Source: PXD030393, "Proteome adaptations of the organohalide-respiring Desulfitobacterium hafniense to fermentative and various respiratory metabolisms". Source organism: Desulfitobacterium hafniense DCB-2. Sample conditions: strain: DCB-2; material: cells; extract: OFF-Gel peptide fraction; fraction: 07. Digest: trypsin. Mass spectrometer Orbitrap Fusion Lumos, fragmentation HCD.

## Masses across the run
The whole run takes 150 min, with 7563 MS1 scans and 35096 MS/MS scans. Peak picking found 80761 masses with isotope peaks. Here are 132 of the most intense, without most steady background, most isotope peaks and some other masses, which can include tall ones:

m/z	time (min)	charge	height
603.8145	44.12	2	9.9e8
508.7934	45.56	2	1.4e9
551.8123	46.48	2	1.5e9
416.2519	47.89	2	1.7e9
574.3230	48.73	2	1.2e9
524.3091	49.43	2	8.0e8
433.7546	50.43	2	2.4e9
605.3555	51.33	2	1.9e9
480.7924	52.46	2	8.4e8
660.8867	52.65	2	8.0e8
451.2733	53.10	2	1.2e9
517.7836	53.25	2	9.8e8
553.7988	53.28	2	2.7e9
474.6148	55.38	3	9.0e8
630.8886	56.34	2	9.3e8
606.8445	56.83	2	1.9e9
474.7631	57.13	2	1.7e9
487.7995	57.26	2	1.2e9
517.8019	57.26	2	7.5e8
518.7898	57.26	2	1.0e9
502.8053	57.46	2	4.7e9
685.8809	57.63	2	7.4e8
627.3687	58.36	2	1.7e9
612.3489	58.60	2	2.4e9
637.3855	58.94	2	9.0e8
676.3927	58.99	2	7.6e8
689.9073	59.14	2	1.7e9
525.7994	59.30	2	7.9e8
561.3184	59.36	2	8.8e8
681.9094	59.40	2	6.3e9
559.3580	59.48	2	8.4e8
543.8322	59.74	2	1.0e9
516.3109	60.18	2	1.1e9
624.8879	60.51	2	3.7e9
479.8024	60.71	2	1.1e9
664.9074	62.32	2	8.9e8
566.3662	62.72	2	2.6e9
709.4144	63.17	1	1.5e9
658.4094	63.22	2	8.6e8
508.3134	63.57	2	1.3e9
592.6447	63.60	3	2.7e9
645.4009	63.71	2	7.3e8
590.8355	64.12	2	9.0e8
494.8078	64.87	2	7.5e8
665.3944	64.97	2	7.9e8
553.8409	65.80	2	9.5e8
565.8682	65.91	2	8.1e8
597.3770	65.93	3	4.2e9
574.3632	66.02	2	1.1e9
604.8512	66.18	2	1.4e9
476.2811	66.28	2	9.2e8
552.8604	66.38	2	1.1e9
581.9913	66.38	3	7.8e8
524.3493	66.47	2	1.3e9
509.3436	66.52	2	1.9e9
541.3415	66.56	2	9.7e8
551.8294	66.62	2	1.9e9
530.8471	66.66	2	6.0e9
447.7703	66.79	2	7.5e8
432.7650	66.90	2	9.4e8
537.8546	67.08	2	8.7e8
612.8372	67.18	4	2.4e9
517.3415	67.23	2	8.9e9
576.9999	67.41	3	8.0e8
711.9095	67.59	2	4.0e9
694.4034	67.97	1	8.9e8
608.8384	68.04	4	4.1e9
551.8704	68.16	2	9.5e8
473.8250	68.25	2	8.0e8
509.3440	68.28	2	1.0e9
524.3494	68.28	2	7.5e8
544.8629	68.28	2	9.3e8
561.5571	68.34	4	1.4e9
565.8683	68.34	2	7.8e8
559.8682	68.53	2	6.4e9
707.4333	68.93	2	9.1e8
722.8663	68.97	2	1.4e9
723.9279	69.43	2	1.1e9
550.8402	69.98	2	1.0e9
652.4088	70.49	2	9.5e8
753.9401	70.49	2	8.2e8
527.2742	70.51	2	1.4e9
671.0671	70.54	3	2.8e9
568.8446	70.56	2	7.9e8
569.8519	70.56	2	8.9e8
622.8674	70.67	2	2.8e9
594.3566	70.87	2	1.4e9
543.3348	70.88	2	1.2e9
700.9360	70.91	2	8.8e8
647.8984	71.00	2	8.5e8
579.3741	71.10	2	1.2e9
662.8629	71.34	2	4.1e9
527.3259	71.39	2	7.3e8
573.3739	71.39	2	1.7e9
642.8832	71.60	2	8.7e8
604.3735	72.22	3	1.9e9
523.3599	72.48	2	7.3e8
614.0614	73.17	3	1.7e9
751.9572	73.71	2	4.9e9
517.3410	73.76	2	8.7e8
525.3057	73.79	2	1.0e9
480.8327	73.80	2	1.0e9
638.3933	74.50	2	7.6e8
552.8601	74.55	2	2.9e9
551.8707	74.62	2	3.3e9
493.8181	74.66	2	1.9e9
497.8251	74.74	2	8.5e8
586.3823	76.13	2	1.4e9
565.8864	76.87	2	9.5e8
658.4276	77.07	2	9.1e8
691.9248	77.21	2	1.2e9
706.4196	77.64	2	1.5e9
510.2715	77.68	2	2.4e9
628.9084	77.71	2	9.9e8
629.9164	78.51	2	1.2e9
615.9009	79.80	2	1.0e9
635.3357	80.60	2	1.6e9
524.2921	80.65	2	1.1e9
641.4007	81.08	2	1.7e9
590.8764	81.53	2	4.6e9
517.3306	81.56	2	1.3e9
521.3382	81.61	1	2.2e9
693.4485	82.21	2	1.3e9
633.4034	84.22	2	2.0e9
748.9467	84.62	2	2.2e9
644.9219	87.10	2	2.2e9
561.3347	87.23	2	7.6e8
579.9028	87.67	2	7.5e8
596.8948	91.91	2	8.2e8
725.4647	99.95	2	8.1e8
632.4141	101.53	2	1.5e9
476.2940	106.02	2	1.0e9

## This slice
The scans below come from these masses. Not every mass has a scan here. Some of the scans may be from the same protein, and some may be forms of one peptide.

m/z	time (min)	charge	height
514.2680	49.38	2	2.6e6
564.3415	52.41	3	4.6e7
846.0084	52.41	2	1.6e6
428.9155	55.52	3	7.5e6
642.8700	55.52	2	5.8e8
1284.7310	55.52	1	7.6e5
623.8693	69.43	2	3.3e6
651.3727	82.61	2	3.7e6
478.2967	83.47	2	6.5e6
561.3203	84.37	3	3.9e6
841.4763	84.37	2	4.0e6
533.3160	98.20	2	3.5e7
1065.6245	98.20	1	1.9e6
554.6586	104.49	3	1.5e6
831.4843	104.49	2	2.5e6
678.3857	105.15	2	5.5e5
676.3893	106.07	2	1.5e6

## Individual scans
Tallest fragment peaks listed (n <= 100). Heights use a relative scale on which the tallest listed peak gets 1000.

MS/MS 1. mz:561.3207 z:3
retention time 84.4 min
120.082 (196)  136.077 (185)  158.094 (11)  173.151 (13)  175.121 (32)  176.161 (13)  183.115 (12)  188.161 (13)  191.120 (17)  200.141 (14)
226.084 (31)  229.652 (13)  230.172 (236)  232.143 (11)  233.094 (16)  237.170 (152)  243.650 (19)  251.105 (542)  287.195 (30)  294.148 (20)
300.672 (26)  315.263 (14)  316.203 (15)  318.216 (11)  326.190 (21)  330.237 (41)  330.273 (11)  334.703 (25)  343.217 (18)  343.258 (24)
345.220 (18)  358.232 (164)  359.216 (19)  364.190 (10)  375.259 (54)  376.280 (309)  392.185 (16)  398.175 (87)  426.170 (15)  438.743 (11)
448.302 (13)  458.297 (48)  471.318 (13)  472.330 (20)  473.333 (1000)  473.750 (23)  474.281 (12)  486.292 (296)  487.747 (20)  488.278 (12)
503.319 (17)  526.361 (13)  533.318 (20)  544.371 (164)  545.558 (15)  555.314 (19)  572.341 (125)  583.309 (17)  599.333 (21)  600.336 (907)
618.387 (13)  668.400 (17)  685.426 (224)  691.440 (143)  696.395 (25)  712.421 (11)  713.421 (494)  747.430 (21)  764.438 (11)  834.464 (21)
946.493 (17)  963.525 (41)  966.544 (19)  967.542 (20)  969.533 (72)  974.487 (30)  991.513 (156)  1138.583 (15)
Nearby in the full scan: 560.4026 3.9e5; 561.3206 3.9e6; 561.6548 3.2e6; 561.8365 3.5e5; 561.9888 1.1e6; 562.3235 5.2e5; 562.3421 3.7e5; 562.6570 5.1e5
ID: (+229.16)-GAQNIYFAPK(+229.16)D (confidence 98%)
Source protein: Putative cell wall binding repeat 2-containing protein (Dhaf_4483, B8FWI6)
Identified fragments:
120.082  imm F
136.077  imm Y
230.172  cleaved tag
287.195  b1
330.237  a2
358.232  b2
458.297  a3
474.281  y2-NH3
486.292  b3
526.361  APK(+229.16) internal
555.314  precursor-H2O³⁺
572.341  a4
583.309  b4-NH3
600.336  b4
685.426  a5
696.395  b5-NH3
713.421  b5
969.533  y6

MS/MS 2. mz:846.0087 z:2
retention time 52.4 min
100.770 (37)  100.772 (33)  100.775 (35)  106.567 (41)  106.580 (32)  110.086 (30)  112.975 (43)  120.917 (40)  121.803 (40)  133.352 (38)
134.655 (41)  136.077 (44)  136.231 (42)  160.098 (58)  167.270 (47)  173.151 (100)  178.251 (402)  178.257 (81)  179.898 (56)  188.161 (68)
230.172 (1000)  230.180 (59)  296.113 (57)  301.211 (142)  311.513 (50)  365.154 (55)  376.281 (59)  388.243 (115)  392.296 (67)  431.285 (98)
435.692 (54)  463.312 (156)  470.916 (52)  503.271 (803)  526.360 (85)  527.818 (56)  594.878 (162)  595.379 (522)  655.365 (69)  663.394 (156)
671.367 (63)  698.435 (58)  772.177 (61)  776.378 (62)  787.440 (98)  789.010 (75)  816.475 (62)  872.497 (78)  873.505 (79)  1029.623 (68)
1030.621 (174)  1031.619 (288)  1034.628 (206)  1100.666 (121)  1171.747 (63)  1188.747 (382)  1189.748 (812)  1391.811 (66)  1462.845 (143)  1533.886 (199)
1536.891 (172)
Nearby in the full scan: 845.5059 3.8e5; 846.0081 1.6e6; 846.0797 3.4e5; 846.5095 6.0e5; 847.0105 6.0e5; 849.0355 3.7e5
ID: (+229.16)-ASDPAK(+229.16)AESK(+229.16) (confidence 99%)
Source protein: Putative cell wall binding repeat 2-containing protein (Dhaf_4483, B8FWI6)
Identified fragments:
230.172  cleaved tag
301.211  b1
376.281  y1
388.243  b2
463.312  y2
503.271  b3
526.360  PAK(+229.16) internal
594.878  y7²⁺
663.394  y4
671.367  b5
1188.747  y7

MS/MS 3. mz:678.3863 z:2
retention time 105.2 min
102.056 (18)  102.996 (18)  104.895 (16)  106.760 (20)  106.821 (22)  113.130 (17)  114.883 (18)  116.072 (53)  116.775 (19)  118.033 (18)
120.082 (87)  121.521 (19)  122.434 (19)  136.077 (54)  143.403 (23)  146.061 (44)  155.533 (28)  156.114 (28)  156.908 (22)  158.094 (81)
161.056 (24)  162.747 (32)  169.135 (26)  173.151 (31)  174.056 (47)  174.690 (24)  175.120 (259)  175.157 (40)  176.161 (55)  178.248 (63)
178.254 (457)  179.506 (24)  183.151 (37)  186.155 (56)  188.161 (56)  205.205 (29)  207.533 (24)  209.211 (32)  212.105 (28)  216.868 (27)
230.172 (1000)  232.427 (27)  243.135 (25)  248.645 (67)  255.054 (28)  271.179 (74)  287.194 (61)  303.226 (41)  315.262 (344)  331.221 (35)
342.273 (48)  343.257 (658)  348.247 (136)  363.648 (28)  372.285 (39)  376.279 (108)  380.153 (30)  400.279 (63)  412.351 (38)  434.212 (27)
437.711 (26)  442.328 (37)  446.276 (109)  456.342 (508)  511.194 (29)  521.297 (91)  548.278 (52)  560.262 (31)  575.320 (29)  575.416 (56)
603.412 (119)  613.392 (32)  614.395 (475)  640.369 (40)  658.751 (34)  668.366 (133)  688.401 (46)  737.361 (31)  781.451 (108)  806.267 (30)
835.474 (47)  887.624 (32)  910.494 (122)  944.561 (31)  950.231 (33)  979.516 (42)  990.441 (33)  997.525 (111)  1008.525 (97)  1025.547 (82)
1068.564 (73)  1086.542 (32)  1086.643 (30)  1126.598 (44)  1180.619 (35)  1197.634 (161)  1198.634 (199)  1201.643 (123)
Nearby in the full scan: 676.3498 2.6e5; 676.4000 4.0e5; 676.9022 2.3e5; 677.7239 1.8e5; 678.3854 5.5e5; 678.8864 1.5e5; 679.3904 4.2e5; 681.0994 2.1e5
ID: (+229.16)-TW(+3.99)FLESALR (confidence 90%)
Source protein: TIGR02678 family protein (Dhaf_2034, B8FRF6)
Identified fragments:
102.056  imm E
120.082  imm F
158.094  y1-NH3
175.120  y1
230.172  cleaved tag
271.179  y2-NH3
303.226  a1
331.221  b1
446.276  y4
521.297  b2
575.320  y5
640.369  a3
668.366  b3
688.401  y6
781.451  b4
835.474  y7
910.494  b5
979.516  b6-H2O
997.525  b6
1008.525  y8-NH3
1025.547  y8
1068.564  b7

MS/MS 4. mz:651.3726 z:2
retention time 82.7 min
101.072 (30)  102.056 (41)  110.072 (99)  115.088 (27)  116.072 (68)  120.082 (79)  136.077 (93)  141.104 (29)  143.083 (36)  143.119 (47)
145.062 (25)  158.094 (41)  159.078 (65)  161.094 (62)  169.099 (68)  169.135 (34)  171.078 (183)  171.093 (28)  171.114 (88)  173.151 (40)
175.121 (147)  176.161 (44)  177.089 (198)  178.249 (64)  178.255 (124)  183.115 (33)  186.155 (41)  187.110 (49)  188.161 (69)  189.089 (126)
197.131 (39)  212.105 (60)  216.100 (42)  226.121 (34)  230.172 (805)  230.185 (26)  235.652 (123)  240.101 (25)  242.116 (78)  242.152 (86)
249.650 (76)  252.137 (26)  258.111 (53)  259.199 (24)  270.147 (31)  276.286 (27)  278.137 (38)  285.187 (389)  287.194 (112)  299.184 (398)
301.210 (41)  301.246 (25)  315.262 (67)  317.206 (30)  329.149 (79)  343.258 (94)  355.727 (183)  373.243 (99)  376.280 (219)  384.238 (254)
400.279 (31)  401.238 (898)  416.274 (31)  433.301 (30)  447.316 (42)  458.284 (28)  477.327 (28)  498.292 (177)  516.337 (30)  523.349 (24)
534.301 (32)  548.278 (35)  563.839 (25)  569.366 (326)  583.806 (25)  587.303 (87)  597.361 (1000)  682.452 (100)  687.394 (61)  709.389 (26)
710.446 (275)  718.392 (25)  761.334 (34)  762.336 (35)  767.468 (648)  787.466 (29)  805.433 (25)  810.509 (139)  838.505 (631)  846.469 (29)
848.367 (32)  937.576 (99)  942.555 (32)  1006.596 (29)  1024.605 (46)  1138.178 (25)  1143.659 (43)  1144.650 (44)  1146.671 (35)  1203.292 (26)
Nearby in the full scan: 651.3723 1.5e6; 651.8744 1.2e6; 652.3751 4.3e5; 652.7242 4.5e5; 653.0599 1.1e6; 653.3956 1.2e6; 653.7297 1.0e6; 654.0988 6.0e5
ID: (+229.16)-GNPVIGAVSTSA (confidence 99%)
Source protein: Putative cell wall binding repeat 2-containing protein (Dhaf_4483, B8FWI6)
Identified fragments:
159.078  y2-H2O
177.089  y2
230.172  cleaved tag
242.152  IGA internal
259.199  a1
278.137  y3
287.194  b1
373.243  a2
401.238  b2
498.292  b3
569.366  a4
597.361  b4
682.452  a5
710.446  b5
767.468  b6
810.509  a7
838.505  b7
937.576  b8
1006.596  b9-H2O
1024.605  b9

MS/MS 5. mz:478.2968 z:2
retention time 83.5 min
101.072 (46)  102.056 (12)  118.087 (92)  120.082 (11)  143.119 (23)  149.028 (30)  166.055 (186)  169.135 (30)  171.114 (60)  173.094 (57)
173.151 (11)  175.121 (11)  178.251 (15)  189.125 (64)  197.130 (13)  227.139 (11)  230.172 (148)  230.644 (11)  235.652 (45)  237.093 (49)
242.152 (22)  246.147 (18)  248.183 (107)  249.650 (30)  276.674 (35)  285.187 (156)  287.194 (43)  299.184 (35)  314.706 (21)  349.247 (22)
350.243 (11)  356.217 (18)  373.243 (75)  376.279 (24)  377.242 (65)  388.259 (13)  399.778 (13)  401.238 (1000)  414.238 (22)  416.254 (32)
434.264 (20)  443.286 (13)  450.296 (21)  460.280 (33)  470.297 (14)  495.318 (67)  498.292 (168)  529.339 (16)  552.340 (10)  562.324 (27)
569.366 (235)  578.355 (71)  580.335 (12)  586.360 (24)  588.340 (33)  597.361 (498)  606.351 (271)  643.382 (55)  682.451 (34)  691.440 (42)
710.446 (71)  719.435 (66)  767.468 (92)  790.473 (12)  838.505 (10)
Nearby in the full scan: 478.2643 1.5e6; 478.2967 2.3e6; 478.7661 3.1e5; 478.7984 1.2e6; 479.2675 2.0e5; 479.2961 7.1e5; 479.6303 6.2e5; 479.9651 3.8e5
Compared with scan 4, the neutral mass is about 346.15 Da lighter. Recurring here: that scan's b1, b2, b3, b4, b5, b6 and b7.
ID: (+229.16)-GNPVIGAV (confidence 99%)
Source protein: Putative cell wall binding repeat 2-containing protein (Dhaf_4483, B8FWI6)
Identified fragments:
118.087  y1
169.135  PV-CO internal
171.114  y2-H2O
189.125  y2
197.130  PV internal
230.172  cleaved tag
242.152  IGA internal
246.147  y3
287.194  b1
373.243  a2
401.238  b2
470.297  a3
498.292  b3
569.366  a4
580.335  b4-NH3
597.361  b4
682.451  a5
710.446  b5
767.468  b6
838.505  b7

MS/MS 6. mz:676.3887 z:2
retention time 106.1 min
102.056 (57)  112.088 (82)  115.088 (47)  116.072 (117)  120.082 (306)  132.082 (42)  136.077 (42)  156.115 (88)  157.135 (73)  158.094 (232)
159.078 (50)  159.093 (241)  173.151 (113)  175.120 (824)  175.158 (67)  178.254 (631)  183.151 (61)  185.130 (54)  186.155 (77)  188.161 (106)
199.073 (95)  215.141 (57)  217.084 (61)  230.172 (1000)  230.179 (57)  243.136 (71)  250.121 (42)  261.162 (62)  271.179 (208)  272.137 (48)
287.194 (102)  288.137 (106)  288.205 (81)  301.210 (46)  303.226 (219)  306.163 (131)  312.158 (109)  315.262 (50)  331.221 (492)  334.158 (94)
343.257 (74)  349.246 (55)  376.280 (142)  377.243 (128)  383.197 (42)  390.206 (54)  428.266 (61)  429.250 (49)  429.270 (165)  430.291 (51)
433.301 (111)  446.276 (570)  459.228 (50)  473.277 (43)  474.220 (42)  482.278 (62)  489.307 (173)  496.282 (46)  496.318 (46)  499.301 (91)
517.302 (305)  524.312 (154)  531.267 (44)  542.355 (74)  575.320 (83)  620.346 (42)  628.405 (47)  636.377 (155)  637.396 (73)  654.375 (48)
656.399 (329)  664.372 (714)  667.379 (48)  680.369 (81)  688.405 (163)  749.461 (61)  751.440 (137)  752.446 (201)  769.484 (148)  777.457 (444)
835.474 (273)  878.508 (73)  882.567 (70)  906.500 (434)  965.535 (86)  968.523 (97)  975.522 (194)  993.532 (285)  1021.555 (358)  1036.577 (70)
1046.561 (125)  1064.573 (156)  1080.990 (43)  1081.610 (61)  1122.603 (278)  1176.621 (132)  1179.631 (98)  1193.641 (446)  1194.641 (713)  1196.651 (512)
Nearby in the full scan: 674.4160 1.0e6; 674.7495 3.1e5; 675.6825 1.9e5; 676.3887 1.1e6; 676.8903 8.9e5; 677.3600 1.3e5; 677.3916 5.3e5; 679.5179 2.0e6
Compared with scan 3, the neutral mass is about 4.00 Da lighter. The peaks in common include scan 3's b1, y1, y4, y5, y6 and y7. Shifted by that mass: that scan's b2 to 517.302, b3 to 664.372, b4 to 777.457, b5 to 906.500, b6 to 993.532.
ID: (+229.16)-TWFLESALR (confidence 99%)
Source protein: TIGR02678 family protein (Dhaf_2034, B8FRF6)
Identified fragments:
102.056  imm E
112.088  imm R-NH3
120.082  imm F
157.135  AL-CO internal
158.094  y1-NH3
159.078  SA internal
159.093  imm W
175.120  y1
185.130  AL internal
199.073  ES-H2O internal
215.141  LE-CO internal
217.084  ES internal
230.172  cleaved tag
243.136  LE internal
261.162  FL internal
271.179  y2-NH3
288.205  y2
303.226  a1
306.163  WF-CO internal
331.221  b1
334.158  WF internal
390.206  FLE internal
428.266  y4-H2O
429.250  y4-NH3
446.276  y4
489.307  a2
517.302  b2
575.320  y5
636.377  a3
664.372  b3
667.379  precursor-H2O²⁺
688.405  y6
749.461  a4
777.457  b4
835.474  y7
878.508  a5
906.500  b5
965.535  a6
975.522  b6-H2O
993.532  b6
1021.555  y8
1036.577  a7
1046.561  b7-H2O
1064.573  b7

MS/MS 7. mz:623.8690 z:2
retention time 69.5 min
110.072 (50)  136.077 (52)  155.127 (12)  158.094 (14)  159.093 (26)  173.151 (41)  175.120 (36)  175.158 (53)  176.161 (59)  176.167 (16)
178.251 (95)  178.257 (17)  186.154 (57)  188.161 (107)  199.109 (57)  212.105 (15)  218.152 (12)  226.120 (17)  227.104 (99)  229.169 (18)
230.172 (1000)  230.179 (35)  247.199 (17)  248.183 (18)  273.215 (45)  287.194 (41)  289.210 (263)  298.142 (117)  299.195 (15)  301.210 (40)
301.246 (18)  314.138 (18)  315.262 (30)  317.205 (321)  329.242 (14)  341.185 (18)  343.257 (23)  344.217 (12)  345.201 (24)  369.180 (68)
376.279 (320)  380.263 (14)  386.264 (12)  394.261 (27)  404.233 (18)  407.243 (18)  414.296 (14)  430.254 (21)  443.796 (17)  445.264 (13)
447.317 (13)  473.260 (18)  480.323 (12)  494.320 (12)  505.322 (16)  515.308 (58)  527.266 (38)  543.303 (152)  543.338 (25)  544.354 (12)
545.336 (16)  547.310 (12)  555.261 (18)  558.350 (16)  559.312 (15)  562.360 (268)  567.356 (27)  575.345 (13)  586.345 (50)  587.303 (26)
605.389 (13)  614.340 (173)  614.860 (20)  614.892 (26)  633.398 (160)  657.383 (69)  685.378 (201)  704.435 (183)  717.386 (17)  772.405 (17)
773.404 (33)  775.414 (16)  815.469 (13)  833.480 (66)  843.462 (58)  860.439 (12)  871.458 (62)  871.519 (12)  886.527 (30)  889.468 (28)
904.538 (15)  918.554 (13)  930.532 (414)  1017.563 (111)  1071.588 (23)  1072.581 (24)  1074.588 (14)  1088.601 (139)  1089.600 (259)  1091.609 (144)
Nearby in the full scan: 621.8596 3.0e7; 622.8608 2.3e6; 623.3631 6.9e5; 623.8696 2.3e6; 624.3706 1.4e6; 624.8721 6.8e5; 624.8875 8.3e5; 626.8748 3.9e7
ID: (+229.16)-SPEAAWK(+229.16) (confidence 99%)
Source protein: TIGR02678 family protein (Dhaf_2034, B8FRF6)
Identified fragments:
159.093  imm W
199.109  PE-CO internal
227.104  PE internal
230.172  cleaved tag
289.210  a1
298.142  PEA internal
317.205  b1
369.180  PEAA internal
376.279  y1
386.264  a2
515.308  a3
543.303  b3
545.336  y2-NH3
555.261  PEAAW internal
562.360  y2
586.345  a4
614.340  b4
614.860  precursor-H2O²⁺
633.398  y3
657.383  a5
685.378  b5
704.435  y4
815.469  y5-H2O
833.480  y5
843.462  a6
871.458  b6
930.532  y6

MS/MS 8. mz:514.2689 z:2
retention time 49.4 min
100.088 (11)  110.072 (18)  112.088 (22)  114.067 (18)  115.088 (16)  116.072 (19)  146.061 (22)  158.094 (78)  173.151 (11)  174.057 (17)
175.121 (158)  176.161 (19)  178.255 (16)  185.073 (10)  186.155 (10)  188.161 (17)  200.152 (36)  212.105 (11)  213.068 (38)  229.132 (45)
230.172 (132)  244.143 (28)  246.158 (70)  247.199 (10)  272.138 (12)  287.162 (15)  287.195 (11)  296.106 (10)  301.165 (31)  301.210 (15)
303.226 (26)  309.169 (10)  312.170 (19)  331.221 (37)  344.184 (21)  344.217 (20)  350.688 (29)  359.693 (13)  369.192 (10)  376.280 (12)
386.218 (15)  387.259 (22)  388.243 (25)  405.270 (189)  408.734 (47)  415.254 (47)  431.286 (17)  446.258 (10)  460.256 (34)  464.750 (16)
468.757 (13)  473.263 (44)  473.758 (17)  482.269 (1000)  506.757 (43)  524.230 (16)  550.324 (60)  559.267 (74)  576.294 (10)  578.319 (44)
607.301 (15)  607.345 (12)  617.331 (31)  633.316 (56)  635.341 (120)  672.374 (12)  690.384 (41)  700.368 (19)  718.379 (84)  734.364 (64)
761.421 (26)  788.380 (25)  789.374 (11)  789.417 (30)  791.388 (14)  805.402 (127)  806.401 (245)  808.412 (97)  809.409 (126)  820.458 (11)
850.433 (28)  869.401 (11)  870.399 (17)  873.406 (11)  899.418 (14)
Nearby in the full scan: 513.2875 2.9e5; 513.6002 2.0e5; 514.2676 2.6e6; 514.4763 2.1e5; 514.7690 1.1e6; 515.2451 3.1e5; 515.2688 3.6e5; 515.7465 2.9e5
ID: (+229.16)-TGW(+3.99)GM(+15.99)AR (confidence 90%)
Source protein: Putative cell wall binding repeat 2-containing protein (Dhaf_4483, B8FWI6)
Identified fragments:
112.088  imm R-NH3
158.094  y1-NH3
175.121  y1
229.132  y2-NH3
230.172  cleaved tag
246.158  y2
303.226  a1
331.221  b1
386.218  y4-CH4SO
388.243  b2
482.269  precursor-CH4SO²⁺
550.324  a3
576.294  y5-CH4SO
578.319  b3
607.345  a4
617.331  b4-H2O
633.316  y6-CH4SO
635.341  b4
718.379  b5-CH4SO
789.417  b6-CH4SO

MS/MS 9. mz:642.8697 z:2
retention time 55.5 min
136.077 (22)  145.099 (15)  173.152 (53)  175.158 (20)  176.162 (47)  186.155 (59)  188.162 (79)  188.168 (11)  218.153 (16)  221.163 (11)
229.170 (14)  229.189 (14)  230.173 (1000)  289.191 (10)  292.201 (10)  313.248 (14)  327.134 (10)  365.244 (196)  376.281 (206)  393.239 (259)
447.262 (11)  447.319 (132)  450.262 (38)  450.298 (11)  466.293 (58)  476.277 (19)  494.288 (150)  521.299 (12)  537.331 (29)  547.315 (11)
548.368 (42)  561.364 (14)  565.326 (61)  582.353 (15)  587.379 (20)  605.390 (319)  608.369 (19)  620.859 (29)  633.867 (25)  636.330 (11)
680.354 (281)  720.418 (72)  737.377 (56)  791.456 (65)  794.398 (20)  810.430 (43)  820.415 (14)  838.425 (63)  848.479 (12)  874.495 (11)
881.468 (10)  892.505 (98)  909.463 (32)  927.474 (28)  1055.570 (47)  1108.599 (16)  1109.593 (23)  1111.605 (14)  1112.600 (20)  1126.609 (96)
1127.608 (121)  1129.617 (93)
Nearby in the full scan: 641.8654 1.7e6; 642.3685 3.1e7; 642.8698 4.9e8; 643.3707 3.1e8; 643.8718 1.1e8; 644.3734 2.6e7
ID: (+229.16)-YTADGTAK(+229.16) (confidence 99%)
Source protein: Putative cell wall binding repeat 2-containing protein (Dhaf_4483, B8FWI6)
Identified fragments:
136.077  imm Y
230.173  cleaved tag
365.244  a1
376.281  y1
393.239  b1
447.319  y2
466.293  a2
476.277  b2-H2O
494.288  b2
537.331  a3
547.315  b3-H2O
548.368  y3
565.326  b3
587.379  y4-H2O
605.390  y4
633.867  precursor-H2O²⁺
680.354  b4
720.418  y5
737.377  b5
791.456  y6
810.430  a6
820.415  b6-H2O
838.425  b6
874.495  y7-H2O
881.468  a7
892.505  y7
909.463  b7

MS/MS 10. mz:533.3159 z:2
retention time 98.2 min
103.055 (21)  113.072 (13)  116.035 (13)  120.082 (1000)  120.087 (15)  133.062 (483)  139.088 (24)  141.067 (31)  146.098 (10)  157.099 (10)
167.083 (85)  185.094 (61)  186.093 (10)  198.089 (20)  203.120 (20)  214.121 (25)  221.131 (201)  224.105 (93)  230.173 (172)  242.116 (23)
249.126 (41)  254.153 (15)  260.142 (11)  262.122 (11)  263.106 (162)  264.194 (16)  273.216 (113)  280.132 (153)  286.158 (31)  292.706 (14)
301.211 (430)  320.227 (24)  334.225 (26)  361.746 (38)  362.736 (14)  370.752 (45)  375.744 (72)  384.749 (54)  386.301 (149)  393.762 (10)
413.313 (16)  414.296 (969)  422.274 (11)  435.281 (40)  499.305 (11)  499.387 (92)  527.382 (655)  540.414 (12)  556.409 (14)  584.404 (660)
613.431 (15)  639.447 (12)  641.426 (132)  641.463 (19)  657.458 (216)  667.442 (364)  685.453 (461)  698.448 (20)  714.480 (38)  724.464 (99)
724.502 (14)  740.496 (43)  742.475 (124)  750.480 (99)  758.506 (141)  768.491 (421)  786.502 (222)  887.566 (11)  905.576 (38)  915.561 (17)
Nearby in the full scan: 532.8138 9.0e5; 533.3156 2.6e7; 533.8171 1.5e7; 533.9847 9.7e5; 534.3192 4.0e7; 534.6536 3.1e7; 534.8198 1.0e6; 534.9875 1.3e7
ID: (+229.16)-ALLGTTFN (confidence 99%)
Source protein: Putative cell wall binding repeat 2-containing protein (Dhaf_4483, B8FWI6)
Identified fragments:
116.035  y1-NH3
120.082  imm F
133.062  y1
221.131  TF-CO internal
230.173  cleaved tag
249.126  TF internal
262.122  y2-H2O
263.106  y2-NH3
273.216  a1
280.132  y2
301.211  b1
386.301  a2
414.296  b2
499.387  a3
527.382  b3
556.409  a4
584.404  b4
657.458  a5
667.442  b5-H2O
685.453  b5
758.506  a6
768.491  b6-H2O
786.502  b6
915.561  b7-H2O

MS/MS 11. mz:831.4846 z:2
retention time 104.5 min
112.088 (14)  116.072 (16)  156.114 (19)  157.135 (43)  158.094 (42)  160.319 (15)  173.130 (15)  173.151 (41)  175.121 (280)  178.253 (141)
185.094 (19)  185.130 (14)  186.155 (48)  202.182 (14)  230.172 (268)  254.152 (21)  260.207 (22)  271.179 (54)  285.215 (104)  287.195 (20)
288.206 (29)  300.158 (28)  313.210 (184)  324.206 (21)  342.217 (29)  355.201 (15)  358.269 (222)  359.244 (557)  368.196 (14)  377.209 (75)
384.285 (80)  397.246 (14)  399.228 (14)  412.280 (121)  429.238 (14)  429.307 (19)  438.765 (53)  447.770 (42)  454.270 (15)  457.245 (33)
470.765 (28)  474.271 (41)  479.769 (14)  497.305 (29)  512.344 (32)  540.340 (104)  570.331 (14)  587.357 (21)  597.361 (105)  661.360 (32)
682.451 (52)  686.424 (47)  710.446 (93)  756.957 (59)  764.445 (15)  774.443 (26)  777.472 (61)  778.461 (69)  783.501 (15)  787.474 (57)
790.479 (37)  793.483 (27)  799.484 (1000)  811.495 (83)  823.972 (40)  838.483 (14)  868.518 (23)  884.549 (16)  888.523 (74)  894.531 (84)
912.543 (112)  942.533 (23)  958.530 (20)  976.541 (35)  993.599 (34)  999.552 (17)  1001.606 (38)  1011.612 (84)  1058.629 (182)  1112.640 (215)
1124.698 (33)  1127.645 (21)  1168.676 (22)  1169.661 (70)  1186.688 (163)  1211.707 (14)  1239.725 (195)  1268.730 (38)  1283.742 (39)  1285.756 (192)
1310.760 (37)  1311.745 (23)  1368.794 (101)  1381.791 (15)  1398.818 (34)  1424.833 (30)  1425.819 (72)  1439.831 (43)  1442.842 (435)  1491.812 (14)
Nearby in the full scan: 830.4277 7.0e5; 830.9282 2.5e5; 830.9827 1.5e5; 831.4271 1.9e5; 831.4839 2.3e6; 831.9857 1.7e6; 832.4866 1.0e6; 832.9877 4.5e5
ID: (+229.16)-M(+15.99)VQGLTTVIDAIR (confidence 99%)
Source protein: Recombinase (Dhaf_3027, B8FZY9)
Identified fragments:
112.088  imm R-NH3
158.094  y1-NH3
175.121  y1
230.172  cleaved tag
271.179  y2-NH3
288.206  y2
300.158  IDA internal
342.217  y3-NH3
359.244  y3
377.209  b1
399.228  VIDA internal
412.280  b2-CH4SO
429.238  TVID internal
457.245  y4-NH3
474.271  y4
540.340  b3-CH4SO
570.331  y5-NH3
587.357  y5
597.361  b4-CH4SO
661.360  b4
686.424  y6
710.446  b5-CH4SO
774.443  b5
787.474  y7
799.484  precursor-CH4SO²⁺
811.495  b6-CH4SO
888.523  y8
912.543  b7-CH4SO
958.530  b7-H2O
976.541  b7
1001.606  y9
1011.612  b8-CH4SO
1058.629  y10
1124.698  b9-CH4SO
1168.676  y11-H2O
1169.661  y11-NH3
1186.688  y11
1239.725  b10-CH4SO
1268.730  y12-NH3
1285.756  y12
1310.760  b11-CH4SO

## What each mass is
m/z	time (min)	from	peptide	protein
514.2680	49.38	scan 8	(+229.16)-TGW(+3.99)GM(+15.99)AR	Putative cell wall binding repeat 2-containing protein (B8FWI6)
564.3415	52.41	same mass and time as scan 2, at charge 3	(+229.16)-ASDPAK(+229.16)AESK(+229.16)	Putative cell wall binding repeat 2-containing protein (B8FWI6)
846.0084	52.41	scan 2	(+229.16)-ASDPAK(+229.16)AESK(+229.16)	Putative cell wall binding repeat 2-containing protein (B8FWI6)
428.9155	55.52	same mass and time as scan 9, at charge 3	(+229.16)-YTADGTAK(+229.16)	Putative cell wall binding repeat 2-containing protein (B8FWI6)
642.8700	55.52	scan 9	(+229.16)-YTADGTAK(+229.16)	Putative cell wall binding repeat 2-containing protein (B8FWI6)
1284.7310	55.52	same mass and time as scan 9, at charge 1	(+229.16)-YTADGTAK(+229.16)	Putative cell wall binding repeat 2-containing protein (B8FWI6)
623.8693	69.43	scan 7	(+229.16)-SPEAAWK(+229.16)	TIGR02678 family protein (B8FRF6)
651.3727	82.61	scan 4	(+229.16)-GNPVIGAVSTSA	Putative cell wall binding repeat 2-containing protein (B8FWI6)
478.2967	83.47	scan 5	(+229.16)-GNPVIGAV	Putative cell wall binding repeat 2-containing protein (B8FWI6)
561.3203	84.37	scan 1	(+229.16)-GAQNIYFAPK(+229.16)D	Putative cell wall binding repeat 2-containing protein (B8FWI6)
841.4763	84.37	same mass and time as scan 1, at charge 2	(+229.16)-GAQNIYFAPK(+229.16)D	Putative cell wall binding repeat 2-containing protein (B8FWI6)
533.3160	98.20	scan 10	(+229.16)-ALLGTTFN	Putative cell wall binding repeat 2-containing protein (B8FWI6)
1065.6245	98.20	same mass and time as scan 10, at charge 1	(+229.16)-ALLGTTFN	Putative cell wall binding repeat 2-containing protein (B8FWI6)
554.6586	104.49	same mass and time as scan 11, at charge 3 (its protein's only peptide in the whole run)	(+229.16)-M(+15.99)VQGLTTVIDAIR	Recombinase (B8FZY9) (rests on one peptide)
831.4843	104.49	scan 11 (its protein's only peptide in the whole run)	(+229.16)-M(+15.99)VQGLTTVIDAIR	Recombinase (B8FZY9) (rests on one peptide)
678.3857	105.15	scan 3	(+229.16)-TW(+3.99)FLESALR	TIGR02678 family protein (B8FRF6)
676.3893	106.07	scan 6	(+229.16)-TWFLESALR	TIGR02678 family protein (B8FRF6)

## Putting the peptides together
- Scans 1, 2, 4, 5, 8, 9 and 10: 7 peptides of Putative cell wall binding repeat 2-containing protein (Dhaf_4483, B8FWI6). These scans cover residues 936-947, 972-981, 1046-1053, 1055-1073 and 1078-1084 of its 1135 residues.
- Scans 3, 6 and 7: 2 peptides of TIGR02678 family protein (Dhaf_2034, B8FRF6). These scans cover residues 212-220 and 339-345 of its 384 residues.